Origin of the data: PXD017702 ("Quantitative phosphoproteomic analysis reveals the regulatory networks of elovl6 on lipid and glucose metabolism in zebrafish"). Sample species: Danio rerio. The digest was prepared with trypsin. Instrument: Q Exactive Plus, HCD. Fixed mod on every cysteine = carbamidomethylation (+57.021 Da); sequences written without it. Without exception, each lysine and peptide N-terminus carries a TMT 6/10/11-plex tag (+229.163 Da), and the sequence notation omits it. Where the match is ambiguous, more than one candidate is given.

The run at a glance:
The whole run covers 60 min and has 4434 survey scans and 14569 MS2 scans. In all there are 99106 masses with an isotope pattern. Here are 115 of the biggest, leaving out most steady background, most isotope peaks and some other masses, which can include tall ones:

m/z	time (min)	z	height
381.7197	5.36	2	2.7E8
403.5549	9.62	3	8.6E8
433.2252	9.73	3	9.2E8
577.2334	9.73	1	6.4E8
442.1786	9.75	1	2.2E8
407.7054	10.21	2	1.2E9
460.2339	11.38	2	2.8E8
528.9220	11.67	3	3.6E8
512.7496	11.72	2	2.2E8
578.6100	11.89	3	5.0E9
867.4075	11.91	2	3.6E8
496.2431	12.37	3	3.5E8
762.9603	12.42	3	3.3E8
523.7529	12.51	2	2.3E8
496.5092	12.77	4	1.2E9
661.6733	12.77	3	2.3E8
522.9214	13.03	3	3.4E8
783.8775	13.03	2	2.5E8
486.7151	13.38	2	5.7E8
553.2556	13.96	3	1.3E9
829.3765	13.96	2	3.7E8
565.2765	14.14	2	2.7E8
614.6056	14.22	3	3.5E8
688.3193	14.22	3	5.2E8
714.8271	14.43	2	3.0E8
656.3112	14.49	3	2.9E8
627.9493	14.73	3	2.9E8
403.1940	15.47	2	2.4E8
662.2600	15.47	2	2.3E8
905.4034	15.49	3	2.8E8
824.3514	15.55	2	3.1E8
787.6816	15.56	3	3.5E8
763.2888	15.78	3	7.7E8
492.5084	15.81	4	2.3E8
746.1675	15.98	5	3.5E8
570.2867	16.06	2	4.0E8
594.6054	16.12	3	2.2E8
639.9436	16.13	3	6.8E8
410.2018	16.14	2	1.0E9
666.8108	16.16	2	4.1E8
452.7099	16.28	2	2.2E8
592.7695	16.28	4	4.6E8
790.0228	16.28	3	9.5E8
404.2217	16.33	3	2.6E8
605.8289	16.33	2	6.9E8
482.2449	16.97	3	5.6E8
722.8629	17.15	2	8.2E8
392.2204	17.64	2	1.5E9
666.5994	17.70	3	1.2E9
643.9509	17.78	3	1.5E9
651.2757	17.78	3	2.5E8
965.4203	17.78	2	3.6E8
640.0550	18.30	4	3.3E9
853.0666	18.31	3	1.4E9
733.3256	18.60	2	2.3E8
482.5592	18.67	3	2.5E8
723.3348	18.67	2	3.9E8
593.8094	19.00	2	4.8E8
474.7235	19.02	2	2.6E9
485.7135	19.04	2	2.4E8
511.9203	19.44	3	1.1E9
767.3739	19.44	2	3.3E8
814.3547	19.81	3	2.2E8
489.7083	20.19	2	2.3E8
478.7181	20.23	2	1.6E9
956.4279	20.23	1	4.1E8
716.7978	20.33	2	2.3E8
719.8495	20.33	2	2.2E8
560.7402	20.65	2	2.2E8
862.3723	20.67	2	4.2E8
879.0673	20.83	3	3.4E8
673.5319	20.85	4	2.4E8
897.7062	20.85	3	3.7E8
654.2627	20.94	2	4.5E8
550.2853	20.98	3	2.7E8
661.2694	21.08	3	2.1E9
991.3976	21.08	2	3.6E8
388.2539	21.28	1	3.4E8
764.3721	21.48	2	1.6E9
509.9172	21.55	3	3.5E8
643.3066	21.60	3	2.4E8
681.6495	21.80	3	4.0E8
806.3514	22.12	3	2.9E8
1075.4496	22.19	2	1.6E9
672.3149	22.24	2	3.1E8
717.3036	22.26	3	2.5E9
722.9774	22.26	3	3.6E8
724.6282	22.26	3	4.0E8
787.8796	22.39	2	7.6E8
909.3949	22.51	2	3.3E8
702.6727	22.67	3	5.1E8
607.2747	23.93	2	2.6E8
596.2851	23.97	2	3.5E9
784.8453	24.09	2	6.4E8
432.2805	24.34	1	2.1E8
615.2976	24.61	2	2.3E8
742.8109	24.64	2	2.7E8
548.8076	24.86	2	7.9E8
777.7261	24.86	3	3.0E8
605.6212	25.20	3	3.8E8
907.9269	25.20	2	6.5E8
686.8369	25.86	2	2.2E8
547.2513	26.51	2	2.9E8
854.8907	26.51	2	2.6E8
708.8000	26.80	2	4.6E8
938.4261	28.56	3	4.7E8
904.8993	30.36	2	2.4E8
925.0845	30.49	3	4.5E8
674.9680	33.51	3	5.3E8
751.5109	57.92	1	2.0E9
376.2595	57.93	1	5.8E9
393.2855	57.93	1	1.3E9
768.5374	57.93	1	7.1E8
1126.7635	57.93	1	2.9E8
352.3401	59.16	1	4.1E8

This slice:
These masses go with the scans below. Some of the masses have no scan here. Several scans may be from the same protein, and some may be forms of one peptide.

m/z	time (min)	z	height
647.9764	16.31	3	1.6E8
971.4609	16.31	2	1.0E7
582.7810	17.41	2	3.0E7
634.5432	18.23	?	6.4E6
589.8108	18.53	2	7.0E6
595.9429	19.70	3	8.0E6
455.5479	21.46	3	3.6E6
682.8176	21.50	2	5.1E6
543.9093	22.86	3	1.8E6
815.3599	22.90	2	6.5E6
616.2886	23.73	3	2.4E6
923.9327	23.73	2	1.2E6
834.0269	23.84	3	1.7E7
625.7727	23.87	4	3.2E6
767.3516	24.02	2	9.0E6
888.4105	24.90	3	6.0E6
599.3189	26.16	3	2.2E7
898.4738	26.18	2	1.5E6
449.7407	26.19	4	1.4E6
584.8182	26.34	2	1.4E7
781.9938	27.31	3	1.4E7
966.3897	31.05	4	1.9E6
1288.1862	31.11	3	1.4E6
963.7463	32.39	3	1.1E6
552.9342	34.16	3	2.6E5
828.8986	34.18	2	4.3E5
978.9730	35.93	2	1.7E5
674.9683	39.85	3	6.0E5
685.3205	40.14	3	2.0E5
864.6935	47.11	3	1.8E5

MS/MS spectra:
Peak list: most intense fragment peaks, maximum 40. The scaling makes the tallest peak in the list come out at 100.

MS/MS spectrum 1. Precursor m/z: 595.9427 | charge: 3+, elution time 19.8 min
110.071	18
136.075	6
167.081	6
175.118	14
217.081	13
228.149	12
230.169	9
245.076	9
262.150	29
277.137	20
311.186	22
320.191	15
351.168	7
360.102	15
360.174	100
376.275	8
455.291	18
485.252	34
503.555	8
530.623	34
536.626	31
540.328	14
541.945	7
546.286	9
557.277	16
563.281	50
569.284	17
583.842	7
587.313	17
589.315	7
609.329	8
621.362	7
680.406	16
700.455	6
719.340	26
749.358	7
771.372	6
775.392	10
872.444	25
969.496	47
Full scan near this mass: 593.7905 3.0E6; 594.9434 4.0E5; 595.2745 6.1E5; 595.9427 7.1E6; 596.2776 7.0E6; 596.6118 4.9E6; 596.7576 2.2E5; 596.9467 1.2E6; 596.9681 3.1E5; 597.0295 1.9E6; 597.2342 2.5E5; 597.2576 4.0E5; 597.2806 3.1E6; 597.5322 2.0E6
Possible sequences:
#1 RS[+79.9663]PS[+79.9663]PPSTPVESR - 99%
Interpreted peaks:
- 175.12: y1
- 217.08: internal ES
- 228.15: b2-H3PO4 2+
- 230.17: tag ion
- 262.15: y2
- 277.14: b2 2+
- 360.17: b4-H3PO4 2+
- 455.29: b2-H3PO4
- 485.25: y9 2+
- 563.28: prec-H3PO4 3+
- 587.31: y5
- 719.34: b4-H3PO4
- 775.39: y7
- 872.44: y8
- 969.50: y9

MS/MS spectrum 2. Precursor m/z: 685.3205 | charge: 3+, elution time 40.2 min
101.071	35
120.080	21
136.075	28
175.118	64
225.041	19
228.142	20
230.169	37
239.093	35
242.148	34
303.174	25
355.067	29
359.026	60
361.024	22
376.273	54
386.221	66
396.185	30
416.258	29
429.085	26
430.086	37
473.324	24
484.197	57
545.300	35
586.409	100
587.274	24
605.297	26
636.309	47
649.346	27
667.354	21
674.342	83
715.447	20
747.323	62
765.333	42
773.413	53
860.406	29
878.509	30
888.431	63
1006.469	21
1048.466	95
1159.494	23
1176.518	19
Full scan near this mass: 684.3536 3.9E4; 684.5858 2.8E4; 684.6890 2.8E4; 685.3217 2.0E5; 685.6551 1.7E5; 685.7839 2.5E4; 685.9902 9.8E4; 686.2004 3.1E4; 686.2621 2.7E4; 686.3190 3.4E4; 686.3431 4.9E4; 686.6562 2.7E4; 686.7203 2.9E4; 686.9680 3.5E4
Possible sequences:
#1 SS[+79.9663]PPSLQCDVEELQR - 90%
#2 S[+79.9663]SPPSLQCDVEELQR - 10%
The site of the modification is ambiguous.
Interpreted peaks, assuming the first:
- 101.07: immonium Q
- 175.12: y1
- 230.17: tag ion
- 242.15: internal LQ
- 303.17: y2
- 386.22: b2-H3PO4
- 416.26: y3
- 484.20: b2
- 545.30: y4
- 667.35: b5-H3PO4
- 674.34: y5
- 747.32: b5-H2O
- 765.33: b5
- 773.41: y6
- 860.41: b6-H2O
- 888.43: y7
- 1006.47: b7
- 1048.47: y8
- 1159.49: y9-NH3
- 1176.52: y9

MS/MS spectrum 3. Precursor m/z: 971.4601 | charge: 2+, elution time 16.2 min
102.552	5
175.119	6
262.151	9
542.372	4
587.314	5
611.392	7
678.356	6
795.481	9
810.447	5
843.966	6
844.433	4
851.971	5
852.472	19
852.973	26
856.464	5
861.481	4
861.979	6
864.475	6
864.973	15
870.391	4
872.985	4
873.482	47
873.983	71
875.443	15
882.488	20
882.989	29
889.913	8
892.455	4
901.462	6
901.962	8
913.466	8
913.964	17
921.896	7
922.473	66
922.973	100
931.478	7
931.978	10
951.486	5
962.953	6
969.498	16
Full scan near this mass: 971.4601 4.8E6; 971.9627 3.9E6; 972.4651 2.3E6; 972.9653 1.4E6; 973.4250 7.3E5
Compared with scan 1, this peptide measures about 156.10 Da heavier. Recurring here: that scan's y1, y2, y5 and y9.
Possible sequences:
#1 RRS[+79.9663]PS[+79.9663]PPSTPVESR - 85%
Interpreted peaks:
- 175.12: y1
- 262.15: y2
- 542.37: b2
- 587.31: y5
- 611.39: b3-H3PO4
- 875.44: b5-H3PO4
- 922.47: prec-H3PO4 2+
- 922.97: prec-H3PO4 2+ isotope
- 951.49: y9-H2O
- 962.95: prec-NH3 2+
- 969.50: y9

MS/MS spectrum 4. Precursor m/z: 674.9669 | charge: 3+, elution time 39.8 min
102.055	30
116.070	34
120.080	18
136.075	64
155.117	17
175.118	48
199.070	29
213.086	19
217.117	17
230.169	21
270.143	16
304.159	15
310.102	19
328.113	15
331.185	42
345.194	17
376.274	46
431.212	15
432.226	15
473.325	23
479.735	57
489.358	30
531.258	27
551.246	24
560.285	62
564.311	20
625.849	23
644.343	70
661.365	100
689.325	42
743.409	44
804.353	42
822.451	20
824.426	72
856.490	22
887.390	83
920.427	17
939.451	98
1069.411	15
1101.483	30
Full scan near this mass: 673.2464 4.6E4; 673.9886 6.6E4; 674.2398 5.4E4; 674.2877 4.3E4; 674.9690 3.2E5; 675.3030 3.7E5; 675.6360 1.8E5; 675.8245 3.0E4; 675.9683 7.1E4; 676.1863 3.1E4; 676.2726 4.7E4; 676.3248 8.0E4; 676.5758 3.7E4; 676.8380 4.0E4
Possible sequences:
#1 DSQEDT[+79.9663]VDYPFIER - 99%
Interpreted peaks:
- 102.06: immonium E
- 120.08: immonium F
- 136.08: immonium Y
- 175.12: y1
- 230.17: tag ion
- 304.16: y2
- 331.19: y5 2+
- 345.19: b1
- 432.23: b2
- 560.29: b3
- 564.31: y4
- 644.34: y5-NH3
- 661.37: y5
- 689.33: b4
- 804.35: b5
- 824.43: y6
- 887.39: b6-H3PO4
- 939.45: y7
- 1101.48: b8-H3PO4

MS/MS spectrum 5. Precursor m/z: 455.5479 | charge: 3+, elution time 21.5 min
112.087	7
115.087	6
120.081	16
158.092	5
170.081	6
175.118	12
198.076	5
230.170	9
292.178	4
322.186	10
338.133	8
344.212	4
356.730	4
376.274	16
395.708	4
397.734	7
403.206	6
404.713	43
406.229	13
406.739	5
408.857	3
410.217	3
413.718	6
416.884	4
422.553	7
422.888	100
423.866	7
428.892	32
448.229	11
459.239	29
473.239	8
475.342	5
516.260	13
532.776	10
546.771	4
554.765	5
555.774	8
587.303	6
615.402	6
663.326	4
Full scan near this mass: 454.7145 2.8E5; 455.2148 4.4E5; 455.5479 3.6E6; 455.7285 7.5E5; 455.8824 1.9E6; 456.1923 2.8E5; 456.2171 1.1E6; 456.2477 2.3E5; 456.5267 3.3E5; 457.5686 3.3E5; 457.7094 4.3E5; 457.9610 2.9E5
Possible sequences:
#1 NDGFRGS[+79.9663]FR - 99%
Interpreted peaks:
- 112.09: immonium R-NH3
- 120.08: immonium F
- 158.09: y1-NH3
- 175.12: y1
- 230.17: tag ion
- 322.19: y2
- 344.21: b1
- 404.71: y7-H3PO4 2+
- 410.22: b5 2+
- 422.89: prec-H3PO4 3+
- 448.23: y4-H3PO4
- 459.24: b2
- 473.24: b7-H3PO4 2+
- 516.26: b3
- 546.77: b8-H3PO4 2+
- 663.33: b4

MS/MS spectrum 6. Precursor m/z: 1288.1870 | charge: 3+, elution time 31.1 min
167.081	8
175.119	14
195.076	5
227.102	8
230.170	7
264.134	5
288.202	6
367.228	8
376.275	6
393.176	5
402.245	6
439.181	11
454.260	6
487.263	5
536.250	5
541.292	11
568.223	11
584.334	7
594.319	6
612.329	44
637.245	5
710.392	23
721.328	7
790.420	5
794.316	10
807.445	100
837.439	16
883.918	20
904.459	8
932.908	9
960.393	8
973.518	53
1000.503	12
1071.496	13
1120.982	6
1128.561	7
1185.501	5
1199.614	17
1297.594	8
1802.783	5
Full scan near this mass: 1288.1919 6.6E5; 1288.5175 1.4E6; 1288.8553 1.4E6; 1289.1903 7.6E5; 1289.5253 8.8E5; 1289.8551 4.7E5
Possible sequences:
#1 HSSAPQYQS[+79.9663]DEYES[+79.9663]PPEDEPEPS[+79.9663]PPPNNIR - 90%
Interpreted peaks:
- 175.12: y1
- 227.10: internal PE
- 230.17: tag ion
- 288.20: y2
- 367.23: b1
- 402.25: y3
- 439.18: internal PPED
- 454.26: b2
- 487.26: y9-H3PO4 2+
- 536.25: y9 2+
- 541.29: b3
- 568.22: internal PPEDE
- 584.33: a4
- 594.32: b4-H2O
- 612.33: b4
- 710.39: y6
- 721.33: b11-H3PO4 2+
- 790.42: y7-NH3
- 807.45: y7
- 837.44: b6
- 883.92: y16-H3PO4 2+
- 932.91: y16 2+
- 973.52: y9-H3PO4
- 1000.50: b7
- 1071.50: y9
- 1128.56: b8
- 1199.61: y11-H3PO4
- 1297.59: y11

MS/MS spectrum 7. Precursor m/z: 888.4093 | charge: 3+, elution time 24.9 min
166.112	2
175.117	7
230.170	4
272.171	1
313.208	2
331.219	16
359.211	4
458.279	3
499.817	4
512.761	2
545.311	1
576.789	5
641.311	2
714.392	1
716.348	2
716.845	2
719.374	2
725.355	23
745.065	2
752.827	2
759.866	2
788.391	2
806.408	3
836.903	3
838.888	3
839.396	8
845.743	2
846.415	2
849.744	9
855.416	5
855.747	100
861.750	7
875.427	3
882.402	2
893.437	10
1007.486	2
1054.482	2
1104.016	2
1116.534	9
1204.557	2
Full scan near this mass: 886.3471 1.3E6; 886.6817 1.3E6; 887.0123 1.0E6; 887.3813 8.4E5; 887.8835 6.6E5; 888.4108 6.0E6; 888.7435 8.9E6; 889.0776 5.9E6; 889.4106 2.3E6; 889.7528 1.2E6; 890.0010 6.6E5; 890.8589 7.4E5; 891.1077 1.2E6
Possible sequences:
#1 EVSSSSSPGS[+79.9663]PAEQSYLNTDRR - 99%
Interpreted peaks:
- 166.11: y2 2+
- 175.12: y1
- 230.17: tag ion
- 313.21: y2-H2O
- 331.22: y2
- 359.21: b1
- 458.28: b2
- 512.76: y8 2+
- 545.31: b3
- 576.79: y9 2+
- 641.31: y10 2+
- 716.35: y12-H2O 2+
- 716.85: y12-NH3 2+
- 719.37: b5
- 725.36: y12 2+
- 759.87: y13-H3PO4 2+
- 788.39: b6-H2O
- 806.41: b6
- 836.90: y15-H3PO4 2+
- 855.75: prec-H3PO4 3+
- 875.43: b7-H2O
- 882.40: prec-H2O 3+
- 893.44: b7
- 1007.49: y8-NH3
- 1054.48: y20-H3PO4 2+
- 1104.02: y21-H3PO4 2+
- 1116.53: b10-H3PO4

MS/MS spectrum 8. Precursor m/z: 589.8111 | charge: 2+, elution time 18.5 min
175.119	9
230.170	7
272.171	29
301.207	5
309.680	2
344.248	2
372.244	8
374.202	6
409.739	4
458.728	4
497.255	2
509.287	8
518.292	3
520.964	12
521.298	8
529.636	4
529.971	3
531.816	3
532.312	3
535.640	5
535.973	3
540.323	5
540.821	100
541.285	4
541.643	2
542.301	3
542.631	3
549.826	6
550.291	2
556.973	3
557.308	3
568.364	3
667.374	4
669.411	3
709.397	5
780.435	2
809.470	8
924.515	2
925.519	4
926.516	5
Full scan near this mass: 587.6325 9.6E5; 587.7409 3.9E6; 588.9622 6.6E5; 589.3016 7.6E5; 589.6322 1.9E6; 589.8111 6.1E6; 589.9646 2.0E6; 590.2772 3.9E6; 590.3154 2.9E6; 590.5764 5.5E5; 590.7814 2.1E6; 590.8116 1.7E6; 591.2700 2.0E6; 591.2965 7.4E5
Possible sequences:
#1 AAPVTAS[+79.9663]PR - 99%
Interpreted peaks:
- 175.12: y1
- 230.17: tag ion
- 272.17: y2
- 301.21: b1
- 344.25: a2
- 372.24: b2
- 540.82: prec-H3PO4 2+
- 568.36: b4
- 669.41: b5
- 709.40: y7-H3PO4
- 780.44: y8-H3PO4
- 809.47: b7-H3PO4

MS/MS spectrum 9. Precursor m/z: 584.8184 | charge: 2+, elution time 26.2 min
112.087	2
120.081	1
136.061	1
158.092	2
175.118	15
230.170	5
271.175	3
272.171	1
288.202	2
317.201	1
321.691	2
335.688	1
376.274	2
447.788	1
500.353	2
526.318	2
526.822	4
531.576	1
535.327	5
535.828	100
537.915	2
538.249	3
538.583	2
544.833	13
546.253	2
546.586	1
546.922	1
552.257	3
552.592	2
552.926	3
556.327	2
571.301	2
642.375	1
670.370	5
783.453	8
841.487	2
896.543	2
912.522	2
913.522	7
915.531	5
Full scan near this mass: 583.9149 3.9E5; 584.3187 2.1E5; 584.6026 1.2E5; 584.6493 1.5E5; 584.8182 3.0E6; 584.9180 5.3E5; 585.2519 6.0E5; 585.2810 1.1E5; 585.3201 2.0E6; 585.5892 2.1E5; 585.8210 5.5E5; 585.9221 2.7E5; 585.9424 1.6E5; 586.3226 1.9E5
Possible sequences:
#1 SNAS[+79.9663]VIIR - 95%
Interpreted peaks:
- 112.09: immonium R-NH3
- 158.09: y1-NH3
- 175.12: y1
- 230.17: tag ion
- 271.18: y2-NH3
- 288.20: y2
- 317.20: b1
- 500.35: y4
- 535.83: prec-H3PO4 2+
- 571.30: b4-H3PO4
- 670.37: b5-H3PO4
- 783.45: b6-H3PO4
- 896.54: b7-H3PO4

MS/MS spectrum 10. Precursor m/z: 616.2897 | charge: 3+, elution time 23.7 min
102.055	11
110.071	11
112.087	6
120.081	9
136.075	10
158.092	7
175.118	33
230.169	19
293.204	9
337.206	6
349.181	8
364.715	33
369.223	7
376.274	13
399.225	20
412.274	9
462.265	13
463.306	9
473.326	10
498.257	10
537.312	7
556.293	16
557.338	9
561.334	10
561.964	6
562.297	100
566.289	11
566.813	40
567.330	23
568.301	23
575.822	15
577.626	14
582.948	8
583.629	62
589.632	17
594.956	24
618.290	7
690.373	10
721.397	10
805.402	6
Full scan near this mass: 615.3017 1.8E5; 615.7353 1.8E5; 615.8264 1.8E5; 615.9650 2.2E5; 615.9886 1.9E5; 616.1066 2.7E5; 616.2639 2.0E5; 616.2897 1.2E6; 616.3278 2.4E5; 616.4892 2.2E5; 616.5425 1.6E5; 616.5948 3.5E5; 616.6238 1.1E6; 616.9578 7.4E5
Possible sequences:
#1 LRNDS[+79.9663]M[+15.9949]DEVLSSR - 99%
Interpreted peaks:
- 102.06: immonium E
- 112.09: immonium R-NH3
- 158.09: y1-NH3
- 175.12: y1
- 230.17: tag ion
- 349.18: y3
- 364.72: b4 2+
- 399.23: b5-H3PO4 2+
- 462.27: y4
- 561.33: y5
- 583.63: prec-H3PO4 3+
- 594.96: prec-CH4SO 3+
- 690.37: y6
- 805.40: y7

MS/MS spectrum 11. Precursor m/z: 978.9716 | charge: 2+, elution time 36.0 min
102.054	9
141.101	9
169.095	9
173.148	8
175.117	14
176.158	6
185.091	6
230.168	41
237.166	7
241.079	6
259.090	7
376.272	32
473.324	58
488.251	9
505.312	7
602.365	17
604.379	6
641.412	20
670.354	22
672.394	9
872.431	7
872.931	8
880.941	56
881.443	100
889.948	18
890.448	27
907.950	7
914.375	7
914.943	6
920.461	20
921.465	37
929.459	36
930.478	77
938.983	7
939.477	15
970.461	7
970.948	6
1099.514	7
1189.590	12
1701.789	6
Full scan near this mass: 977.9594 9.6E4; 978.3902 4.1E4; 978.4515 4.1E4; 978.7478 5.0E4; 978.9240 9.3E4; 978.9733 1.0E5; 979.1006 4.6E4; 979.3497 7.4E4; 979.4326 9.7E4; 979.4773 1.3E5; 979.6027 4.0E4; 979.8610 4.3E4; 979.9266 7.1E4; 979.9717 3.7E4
Possible sequences:
#1 EELS[+79.9663]PTEMEPEK - 55%
Interpreted peaks:
- 102.05: immonium E
- 230.17: tag ion
- 376.27: y1
- 488.25: b2
- 505.31: y2
- 602.37: y3
- 670.35: b4-H3PO4
- 1189.59: y8

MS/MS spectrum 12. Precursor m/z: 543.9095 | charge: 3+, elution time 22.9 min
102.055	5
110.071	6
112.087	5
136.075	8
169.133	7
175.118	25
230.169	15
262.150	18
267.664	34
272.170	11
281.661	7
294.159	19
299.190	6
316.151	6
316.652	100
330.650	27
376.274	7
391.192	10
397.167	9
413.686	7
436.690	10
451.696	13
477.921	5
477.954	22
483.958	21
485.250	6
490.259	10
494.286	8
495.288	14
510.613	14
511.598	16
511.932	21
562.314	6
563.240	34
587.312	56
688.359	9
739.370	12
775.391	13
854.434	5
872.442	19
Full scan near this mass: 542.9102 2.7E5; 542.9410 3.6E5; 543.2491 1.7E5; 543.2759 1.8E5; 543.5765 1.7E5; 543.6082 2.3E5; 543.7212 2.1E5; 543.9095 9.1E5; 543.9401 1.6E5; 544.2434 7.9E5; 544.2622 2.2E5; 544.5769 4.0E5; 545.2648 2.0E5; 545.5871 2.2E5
Against scan 1, this peptide measures about 156.10 Da lighter. The peaks in common include scan 1's y1, y2, y5, y7, y8 and y9 2+.
Possible sequences:
#1 S[+79.9663]PS[+79.9663]PPSTPVESR - 99%
Interpreted peaks:
- 102.06: immonium E
- 112.09: immonium R-NH3
- 175.12: y1
- 230.17: tag ion
- 262.15: y2
- 294.16: y5 2+
- 316.15: internal VES
- 391.19: y3
- 397.17: b1
- 485.25: y9 2+
- 490.26: y4
- 563.24: b3-H3PO4
- 587.31: y5
- 688.36: y6
- 775.39: y7
- 854.43: y8-H2O
- 872.44: y8

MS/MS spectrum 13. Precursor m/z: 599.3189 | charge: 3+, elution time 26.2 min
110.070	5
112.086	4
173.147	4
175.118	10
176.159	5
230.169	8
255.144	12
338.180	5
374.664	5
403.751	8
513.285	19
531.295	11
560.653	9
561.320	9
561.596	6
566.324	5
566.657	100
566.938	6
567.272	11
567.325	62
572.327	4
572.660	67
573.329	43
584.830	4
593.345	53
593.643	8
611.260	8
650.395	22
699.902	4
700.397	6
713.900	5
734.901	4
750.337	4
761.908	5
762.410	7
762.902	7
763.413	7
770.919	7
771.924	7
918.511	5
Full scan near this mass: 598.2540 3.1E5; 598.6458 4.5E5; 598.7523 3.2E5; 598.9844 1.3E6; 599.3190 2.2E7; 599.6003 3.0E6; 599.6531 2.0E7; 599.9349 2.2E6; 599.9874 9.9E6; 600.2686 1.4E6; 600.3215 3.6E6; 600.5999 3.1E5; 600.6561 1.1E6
Possible sequences:
#1 S[+79.9663]VDHLERPAPLPR - 99%
Interpreted peaks:
- 110.07: immonium H
- 112.09: immonium R-NH3
- 175.12: y1
- 230.17: tag ion
- 255.14: y2-NH3
- 374.66: b4 2+
- 403.75: y7 2+
- 513.29: b3-H3PO4
- 566.66: prec-H3PO4 3+
- 584.83: y10-NH3 2+
- 593.35: y10 2+
- 593.64: prec-NH3 3+
- 611.26: b3
- 650.40: y6
- 700.40: y12 2+
- 713.90: b11-H3PO4 2+
- 918.51: y8-NH3

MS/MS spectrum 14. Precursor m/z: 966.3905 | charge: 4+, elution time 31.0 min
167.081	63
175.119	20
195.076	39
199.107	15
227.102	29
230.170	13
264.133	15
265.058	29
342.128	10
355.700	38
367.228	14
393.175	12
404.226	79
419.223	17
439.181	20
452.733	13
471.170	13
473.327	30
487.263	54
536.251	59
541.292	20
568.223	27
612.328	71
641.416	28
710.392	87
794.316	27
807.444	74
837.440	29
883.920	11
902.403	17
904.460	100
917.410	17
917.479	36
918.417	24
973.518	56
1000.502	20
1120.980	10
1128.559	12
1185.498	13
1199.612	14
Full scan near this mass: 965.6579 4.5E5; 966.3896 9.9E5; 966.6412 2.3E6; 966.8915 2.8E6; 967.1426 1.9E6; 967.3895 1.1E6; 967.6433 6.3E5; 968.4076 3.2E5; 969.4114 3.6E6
Same neutral mass as scan 6, in a different charge state and at about the same time. The peaks in common include scan 6's b4, b6, b7, b8, y1, y6, y7 and y9 2+.
Possible sequences:
#1 HSSAPQYQS[+79.9663]DEYES[+79.9663]PPEDEPEPS[+79.9663]PPPNNIR - 75%
#2 HSSAPQYQSDEY[+79.9663]ES[+79.9663]PPEDEPEPS[+79.9663]PPPNNIR - 10%
The site of the modification is ambiguous.
Interpreted peaks, assuming the first:
- 175.12: y1
- 199.11: internal PE-CO
- 227.10: internal PE
- 230.17: tag ion
- 265.06: internal S[+79.9663]P
- 342.13: internal PED
- 355.70: y6 2+
- 367.23: b1
- 404.23: y7 2+
- 419.22: b6 2+
- 439.18: internal PPED
- 471.17: internal PEDE
- 487.26: y9-H3PO4 2+
- 536.25: y9 2+
- 541.29: b3
- 568.22: internal PPEDE
- 612.33: b4
- 710.39: y6
- 807.44: y7
- 837.44: b6
- 883.92: y16-H3PO4 2+
- 973.52: y9-H3PO4
- 1000.50: b7
- 1128.56: b8
- 1199.61: y11-H3PO4

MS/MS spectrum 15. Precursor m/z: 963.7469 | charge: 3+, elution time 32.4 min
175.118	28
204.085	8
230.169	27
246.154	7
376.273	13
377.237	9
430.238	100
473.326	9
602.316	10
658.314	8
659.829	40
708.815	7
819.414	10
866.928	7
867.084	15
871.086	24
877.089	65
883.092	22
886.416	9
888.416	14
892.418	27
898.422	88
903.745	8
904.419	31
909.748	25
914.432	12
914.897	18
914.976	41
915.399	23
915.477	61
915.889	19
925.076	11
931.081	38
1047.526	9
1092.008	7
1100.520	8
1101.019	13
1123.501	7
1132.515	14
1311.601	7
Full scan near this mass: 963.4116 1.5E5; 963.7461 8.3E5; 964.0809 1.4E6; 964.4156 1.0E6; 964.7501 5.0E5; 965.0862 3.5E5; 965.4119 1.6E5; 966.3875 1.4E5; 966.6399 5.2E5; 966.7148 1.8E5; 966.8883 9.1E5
Possible sequences:
#1 FQS[+79.9663]TGSLDRDPSEM[+15.9949]ELSSS[+79.9663]PSAR - 40%
#2 FQSTGS[+79.9663]LDRDPSEM[+15.9949]ELSSS[+79.9663]PSAR - 15%
#3 FQST[+79.9663]GSLDRDPSEM[+15.9949]ELSSS[+79.9663]PSAR - 10%
#4 FQS[+79.9663]TGSLDRDPSEM[+15.9949]ELS[+79.9663]SSPSAR - 5%
The site of the modification is ambiguous.
Interpreted peaks, assuming the first:
- 175.12: y1
- 230.17: tag ion
- 246.15: y2
- 377.24: b1
- 430.24: y4
- 602.32: b9-H3PO4 2+
- 659.83: b10-H3PO4 2+
- 708.82: b10 2+
- 819.41: b6-H3PO4
- 931.08: prec-H3PO4 3+
- 1047.53: b8-H3PO4

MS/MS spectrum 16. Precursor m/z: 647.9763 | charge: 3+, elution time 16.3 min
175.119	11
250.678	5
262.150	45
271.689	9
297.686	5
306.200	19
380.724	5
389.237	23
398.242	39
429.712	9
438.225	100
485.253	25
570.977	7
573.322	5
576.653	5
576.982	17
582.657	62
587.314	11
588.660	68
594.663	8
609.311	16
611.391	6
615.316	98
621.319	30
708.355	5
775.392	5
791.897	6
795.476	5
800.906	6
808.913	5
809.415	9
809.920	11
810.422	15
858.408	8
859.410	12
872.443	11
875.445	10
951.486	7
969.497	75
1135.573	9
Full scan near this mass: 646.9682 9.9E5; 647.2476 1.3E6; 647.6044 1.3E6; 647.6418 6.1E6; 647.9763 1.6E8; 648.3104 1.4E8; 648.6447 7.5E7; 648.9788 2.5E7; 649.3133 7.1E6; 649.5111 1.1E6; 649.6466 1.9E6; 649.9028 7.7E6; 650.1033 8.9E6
The same neutral mass as scan 3, at another charge and at about the same time. The peaks in common include that scan's y1, y2, y5 and y9.
Possible sequences:
#1 RRS[+79.9663]PS[+79.9663]PPSTPVESR - 99%
Interpreted peaks:
- 175.12: y1
- 262.15: y2
- 271.69: b2 2+
- 306.20: b3-H3PO4 2+
- 438.23: b5-H3PO4 2+
- 485.25: y9 2+
- 587.31: y5
- 611.39: b3-H3PO4
- 615.32: prec-H3PO4 3+
- 775.39: y7
- 791.90: b12-H3PO4 2+
- 872.44: y8
- 875.45: b5-H3PO4
- 951.49: y9-H2O
- 969.50: y9
- 1135.57: y11-H3PO4

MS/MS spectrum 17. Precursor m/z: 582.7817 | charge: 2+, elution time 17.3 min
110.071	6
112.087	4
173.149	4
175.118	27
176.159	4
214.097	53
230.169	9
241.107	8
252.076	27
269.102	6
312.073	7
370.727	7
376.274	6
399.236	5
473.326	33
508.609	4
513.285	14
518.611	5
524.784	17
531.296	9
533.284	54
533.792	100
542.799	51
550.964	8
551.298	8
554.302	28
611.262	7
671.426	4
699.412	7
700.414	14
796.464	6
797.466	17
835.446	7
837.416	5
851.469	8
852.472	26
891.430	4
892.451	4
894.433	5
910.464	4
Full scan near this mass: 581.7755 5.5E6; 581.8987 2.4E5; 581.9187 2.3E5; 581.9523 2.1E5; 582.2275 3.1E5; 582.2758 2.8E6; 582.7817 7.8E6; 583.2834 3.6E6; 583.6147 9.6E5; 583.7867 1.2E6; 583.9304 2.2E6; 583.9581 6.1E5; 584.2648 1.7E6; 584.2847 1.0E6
Possible sequences: no peptide assigned

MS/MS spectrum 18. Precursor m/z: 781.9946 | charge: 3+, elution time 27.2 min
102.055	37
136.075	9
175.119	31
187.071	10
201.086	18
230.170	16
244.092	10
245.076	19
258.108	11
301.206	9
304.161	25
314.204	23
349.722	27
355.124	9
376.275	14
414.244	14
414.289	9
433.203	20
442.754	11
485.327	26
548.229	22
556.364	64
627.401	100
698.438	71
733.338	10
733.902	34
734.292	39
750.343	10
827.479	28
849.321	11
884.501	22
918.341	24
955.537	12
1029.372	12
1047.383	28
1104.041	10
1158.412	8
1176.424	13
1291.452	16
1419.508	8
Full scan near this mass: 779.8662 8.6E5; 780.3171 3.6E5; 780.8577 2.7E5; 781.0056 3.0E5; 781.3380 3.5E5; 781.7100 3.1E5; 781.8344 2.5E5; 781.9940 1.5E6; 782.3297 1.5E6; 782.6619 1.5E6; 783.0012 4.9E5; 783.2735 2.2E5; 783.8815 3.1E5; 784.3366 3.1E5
Possible sequences:
#1 ALAAAAEGADEES[+79.9663]DGEDEER - 99%
Interpreted peaks:
- 102.06: immonium E
- 175.12: y1
- 187.07: internal EG
- 201.09: internal AE
- 230.17: tag ion
- 244.09: internal GAD
- 245.08: internal DE
- 258.11: internal AEG
- 301.21: b1
- 304.16: y2
- 414.29: b2
- 433.20: y3
- 485.33: b3
- 548.23: y4
- 556.36: b4
- 627.40: b5
- 698.44: b6
- 734.29: y6
- 827.48: b7
- 849.32: y7
- 884.50: b8
- 918.34: y8-H3PO4
- 955.54: b9
- 1047.38: y9-H3PO4
- 1176.42: y10-H3PO4
- 1291.45: y11-H3PO4
- 1419.51: y13-H3PO4

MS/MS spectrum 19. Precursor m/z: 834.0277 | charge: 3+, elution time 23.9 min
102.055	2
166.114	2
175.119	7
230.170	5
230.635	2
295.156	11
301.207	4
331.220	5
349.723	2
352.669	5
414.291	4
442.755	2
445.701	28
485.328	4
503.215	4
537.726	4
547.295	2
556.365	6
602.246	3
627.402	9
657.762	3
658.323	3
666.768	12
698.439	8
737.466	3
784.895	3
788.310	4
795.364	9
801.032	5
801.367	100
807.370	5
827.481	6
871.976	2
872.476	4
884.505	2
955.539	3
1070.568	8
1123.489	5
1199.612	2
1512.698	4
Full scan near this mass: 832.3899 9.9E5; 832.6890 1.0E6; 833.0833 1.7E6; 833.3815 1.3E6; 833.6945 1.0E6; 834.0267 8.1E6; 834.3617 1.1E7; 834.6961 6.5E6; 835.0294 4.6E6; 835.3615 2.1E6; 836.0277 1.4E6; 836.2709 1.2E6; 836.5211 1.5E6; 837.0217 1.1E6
Against scan 18, this peptide measures about 156.10 Da heavier. Shared peaks include scan 18's b3, b4, b5, b6, b7, b8, b9 and y1.
Possible sequences:
#1 ALAAAAEGADEES[+79.9663]DGEDEERR - 99%
Interpreted peaks:
- 102.06: immonium E
- 166.11: y2 2+
- 175.12: y1
- 230.17: tag ion
- 230.64: y3 2+
- 295.16: y4 2+
- 301.21: b1
- 331.22: y2
- 352.67: y5 2+
- 414.29: b2
- 445.70: y7 2+
- 485.33: b3
- 503.22: y8 2+
- 537.73: y9-H3PO4 2+
- 556.37: b4
- 602.25: y10-H3PO4 2+
- 627.40: b5
- 666.77: y11-H3PO4 2+
- 698.44: b6
- 788.31: y14-H3PO4 2+
- 801.37: prec-H3PO4 3+
- 827.48: b7
- 884.51: b8
- 955.54: b9
- 1070.57: b10
- 1199.61: b11
- 1512.70: b14-H3PO4

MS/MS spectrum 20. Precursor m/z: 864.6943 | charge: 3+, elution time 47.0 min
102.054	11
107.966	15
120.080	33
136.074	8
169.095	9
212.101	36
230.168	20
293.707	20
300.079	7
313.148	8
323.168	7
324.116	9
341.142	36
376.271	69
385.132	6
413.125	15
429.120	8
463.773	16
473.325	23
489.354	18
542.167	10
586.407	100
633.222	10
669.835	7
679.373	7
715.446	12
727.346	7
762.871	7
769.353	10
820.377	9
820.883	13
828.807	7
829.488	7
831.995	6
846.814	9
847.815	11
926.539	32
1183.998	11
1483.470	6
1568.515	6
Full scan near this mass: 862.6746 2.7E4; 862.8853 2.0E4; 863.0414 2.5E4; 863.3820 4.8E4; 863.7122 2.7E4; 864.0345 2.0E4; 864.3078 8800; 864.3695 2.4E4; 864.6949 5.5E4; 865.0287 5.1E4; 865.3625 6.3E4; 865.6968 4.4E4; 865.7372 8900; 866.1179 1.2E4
Possible sequences: no peptide assigned

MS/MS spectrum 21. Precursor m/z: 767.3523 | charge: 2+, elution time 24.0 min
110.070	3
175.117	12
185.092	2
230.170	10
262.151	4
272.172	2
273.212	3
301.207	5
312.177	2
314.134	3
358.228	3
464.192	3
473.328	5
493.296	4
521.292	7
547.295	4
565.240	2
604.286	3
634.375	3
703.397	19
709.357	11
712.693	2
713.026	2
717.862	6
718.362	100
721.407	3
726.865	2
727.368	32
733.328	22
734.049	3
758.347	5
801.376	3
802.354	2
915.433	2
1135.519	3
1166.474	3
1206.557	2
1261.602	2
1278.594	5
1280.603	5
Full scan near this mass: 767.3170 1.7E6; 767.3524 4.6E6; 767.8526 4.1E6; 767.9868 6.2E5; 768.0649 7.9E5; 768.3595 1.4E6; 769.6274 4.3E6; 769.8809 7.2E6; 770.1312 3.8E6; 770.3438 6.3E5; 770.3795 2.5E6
Possible sequences:
#1 AGYIS[+79.9663]PATCER - 99%
Interpreted peaks:
- 175.12: y1
- 230.17: tag ion
- 273.21: a1
- 301.21: b1
- 358.23: b2
- 464.19: y3
- 493.30: a3
- 521.29: b3
- 565.24: y4
- 634.38: b4
- 703.40: b5-H3PO4
- 718.36: prec-H3PO4 2+
- 733.33: y6
- 758.35: prec-H2O 2+
- 801.38: b5
- 802.35: y7-H3PO4
- 915.43: y8-H3PO4
- 1135.52: y10-H3PO4
- 1261.60: b10-H3PO4

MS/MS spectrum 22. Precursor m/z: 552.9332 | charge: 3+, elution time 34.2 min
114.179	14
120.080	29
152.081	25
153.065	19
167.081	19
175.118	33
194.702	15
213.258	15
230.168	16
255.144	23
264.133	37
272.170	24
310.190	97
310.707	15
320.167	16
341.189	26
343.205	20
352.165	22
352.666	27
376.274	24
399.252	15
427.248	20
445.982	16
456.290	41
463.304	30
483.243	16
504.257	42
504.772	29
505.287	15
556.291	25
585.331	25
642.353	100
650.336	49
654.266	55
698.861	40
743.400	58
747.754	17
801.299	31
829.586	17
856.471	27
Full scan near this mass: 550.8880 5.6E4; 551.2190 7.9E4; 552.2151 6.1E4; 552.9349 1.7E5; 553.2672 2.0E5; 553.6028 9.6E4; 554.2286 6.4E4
Possible sequences:
#1 GS[+79.9663]AEM[+15.9949]LTGELAPR - 99%
Interpreted peaks:
- 175.12: y1
- 230.17: tag ion
- 255.14: y2-NH3
- 272.17: y2
- 343.21: y3
- 427.25: b3-H3PO4
- 456.29: y4
- 556.29: b4-H3PO4
- 585.33: y5
- 642.35: y6
- 654.27: b4
- 743.40: y7
- 801.30: b5

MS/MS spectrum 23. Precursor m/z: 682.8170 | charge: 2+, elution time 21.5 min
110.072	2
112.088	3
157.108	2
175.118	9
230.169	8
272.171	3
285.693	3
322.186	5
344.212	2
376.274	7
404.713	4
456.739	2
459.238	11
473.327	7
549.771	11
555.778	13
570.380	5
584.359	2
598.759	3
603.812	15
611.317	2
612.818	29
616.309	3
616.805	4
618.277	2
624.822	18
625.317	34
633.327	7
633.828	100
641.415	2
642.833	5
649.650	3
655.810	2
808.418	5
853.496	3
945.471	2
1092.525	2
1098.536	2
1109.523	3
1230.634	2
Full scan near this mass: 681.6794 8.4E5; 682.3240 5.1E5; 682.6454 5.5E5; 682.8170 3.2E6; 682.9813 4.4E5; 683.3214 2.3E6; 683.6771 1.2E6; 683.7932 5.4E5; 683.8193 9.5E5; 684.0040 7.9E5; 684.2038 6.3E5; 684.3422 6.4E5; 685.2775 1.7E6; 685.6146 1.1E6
Same neutral mass as scan 5, in a different charge state and at about the same time. Shared peaks include that scan's b1, b2, y1 and y2.
Possible sequences:
#1 NDGFRGS[+79.9663]FR - 95%
Interpreted peaks:
- 112.09: immonium R-NH3
- 157.11: y1-H2O
- 175.12: y1
- 230.17: tag ion
- 322.19: y2
- 344.21: b1
- 404.71: y7-H3PO4 2+
- 459.24: b2
- 633.83: prec-H3PO4 2+
- 808.42: y7-H3PO4
- 945.47: b7-H3PO4
- 1092.53: b8-H3PO4

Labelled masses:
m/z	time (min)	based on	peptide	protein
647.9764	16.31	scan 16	RRS[+79.9663]PS[+79.9663]PPSTPVESR	smarcc1a
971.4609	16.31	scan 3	RRS[+79.9663]PS[+79.9663]PPSTPVESR	smarcc1a
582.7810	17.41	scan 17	not assigned	-
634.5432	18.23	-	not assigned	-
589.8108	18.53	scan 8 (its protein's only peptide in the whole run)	AAPVTAS[+79.9663]PR	mtdha (rests on one peptide)
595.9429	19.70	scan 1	RS[+79.9663]PS[+79.9663]PPSTPVESR	smarcc1a
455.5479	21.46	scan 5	NDGFRGS[+79.9663]FR	prrg4
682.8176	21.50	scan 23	NDGFRGS[+79.9663]FR	prrg4
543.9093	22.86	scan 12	S[+79.9663]PS[+79.9663]PPSTPVESR	smarcc1a
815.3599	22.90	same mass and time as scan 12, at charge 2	S[+79.9663]PS[+79.9663]PPSTPVESR	smarcc1a
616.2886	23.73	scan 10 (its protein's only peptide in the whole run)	LRNDS[+79.9663]M[+15.9949]DEVLSSR	znf638 (rests on one peptide)
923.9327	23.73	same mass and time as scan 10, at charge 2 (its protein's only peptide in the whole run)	LRNDS[+79.9663]M[+15.9949]DEVLSSR	znf638 (rests on one peptide)
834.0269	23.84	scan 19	ALAAAAEGADEES[+79.9663]DGEDEERR	pnpla2
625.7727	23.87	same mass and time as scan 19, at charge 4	ALAAAAEGADEES[+79.9663]DGEDEERR	pnpla2
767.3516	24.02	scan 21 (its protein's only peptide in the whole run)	AGYIS[+79.9663]PATCER	mprip (rests on one peptide)
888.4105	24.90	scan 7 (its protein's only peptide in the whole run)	EVSSSSSPGS[+79.9663]PAEQSYLNTDRR	gata6 (rests on one peptide)
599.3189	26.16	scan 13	S[+79.9663]VDHLERPAPLPR	fam171a1
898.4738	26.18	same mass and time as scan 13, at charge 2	S[+79.9663]VDHLERPAPLPR	fam171a1
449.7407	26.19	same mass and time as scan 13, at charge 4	S[+79.9663]VDHLERPAPLPR	fam171a1
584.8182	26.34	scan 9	SNAS[+79.9663]VIIR	prrg4
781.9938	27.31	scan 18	ALAAAAEGADEES[+79.9663]DGEDEER	pnpla2
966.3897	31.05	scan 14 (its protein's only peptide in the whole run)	HSSAPQYQS[+79.9663]DEYES[+79.9663]PPEDEPEPS[+79.9663]PPPNNIR (site uncertain)	eloa (rests on one peptide)
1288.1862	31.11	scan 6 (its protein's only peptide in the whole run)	HSSAPQYQS[+79.9663]DEYES[+79.9663]PPEDEPEPS[+79.9663]PPPNNIR	eloa (rests on one peptide)
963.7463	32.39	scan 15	FQS[+79.9663]TGSLDRDPSEM[+15.9949]ELSSS[+79.9663]PSAR (only a guess)	akap13, if the peptide is right
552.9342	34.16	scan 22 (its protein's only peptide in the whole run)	GS[+79.9663]AEM[+15.9949]LTGELAPR	jcada (rests on one peptide)
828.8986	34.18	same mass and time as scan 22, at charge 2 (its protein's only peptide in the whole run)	GS[+79.9663]AEM[+15.9949]LTGELAPR	jcada (rests on one peptide)
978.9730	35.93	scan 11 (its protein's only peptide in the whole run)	EELS[+79.9663]PTEMEPEK (uncertain)	sarnp, if the peptide is right (rests on one peptide)
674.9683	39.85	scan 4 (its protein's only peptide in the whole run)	DSQEDT[+79.9663]VDYPFIER	ampd2a (rests on one peptide)
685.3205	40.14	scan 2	SS[+79.9663]PPSLQCDVEELQR (site uncertain)	akap13
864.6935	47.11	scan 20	not assigned	-

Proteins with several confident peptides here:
- Scans 1, 3, 12 and 16: 3 peptides of SWI/SNF complex subunit SMARCC1 isoform X1 (smarcc1a, F1Q9K1). These scans cover residues 323-336 of its 1089 residues.
- Scans 5, 9 and 23: 2 peptides of Proline-rich Gla (G-carboxyglutamic acid) 4 (transmembrane) (prrg4, Q568L1). These scans cover residues 140-148 and 154-161 of its 210 residues.
- Scans 18 and 19: 2 peptides of Patatin-like phospholipase domain-containing protein 2 (pnpla2, A0ACD6B5X2). These scans cover residues 264-284 of its 486 residues.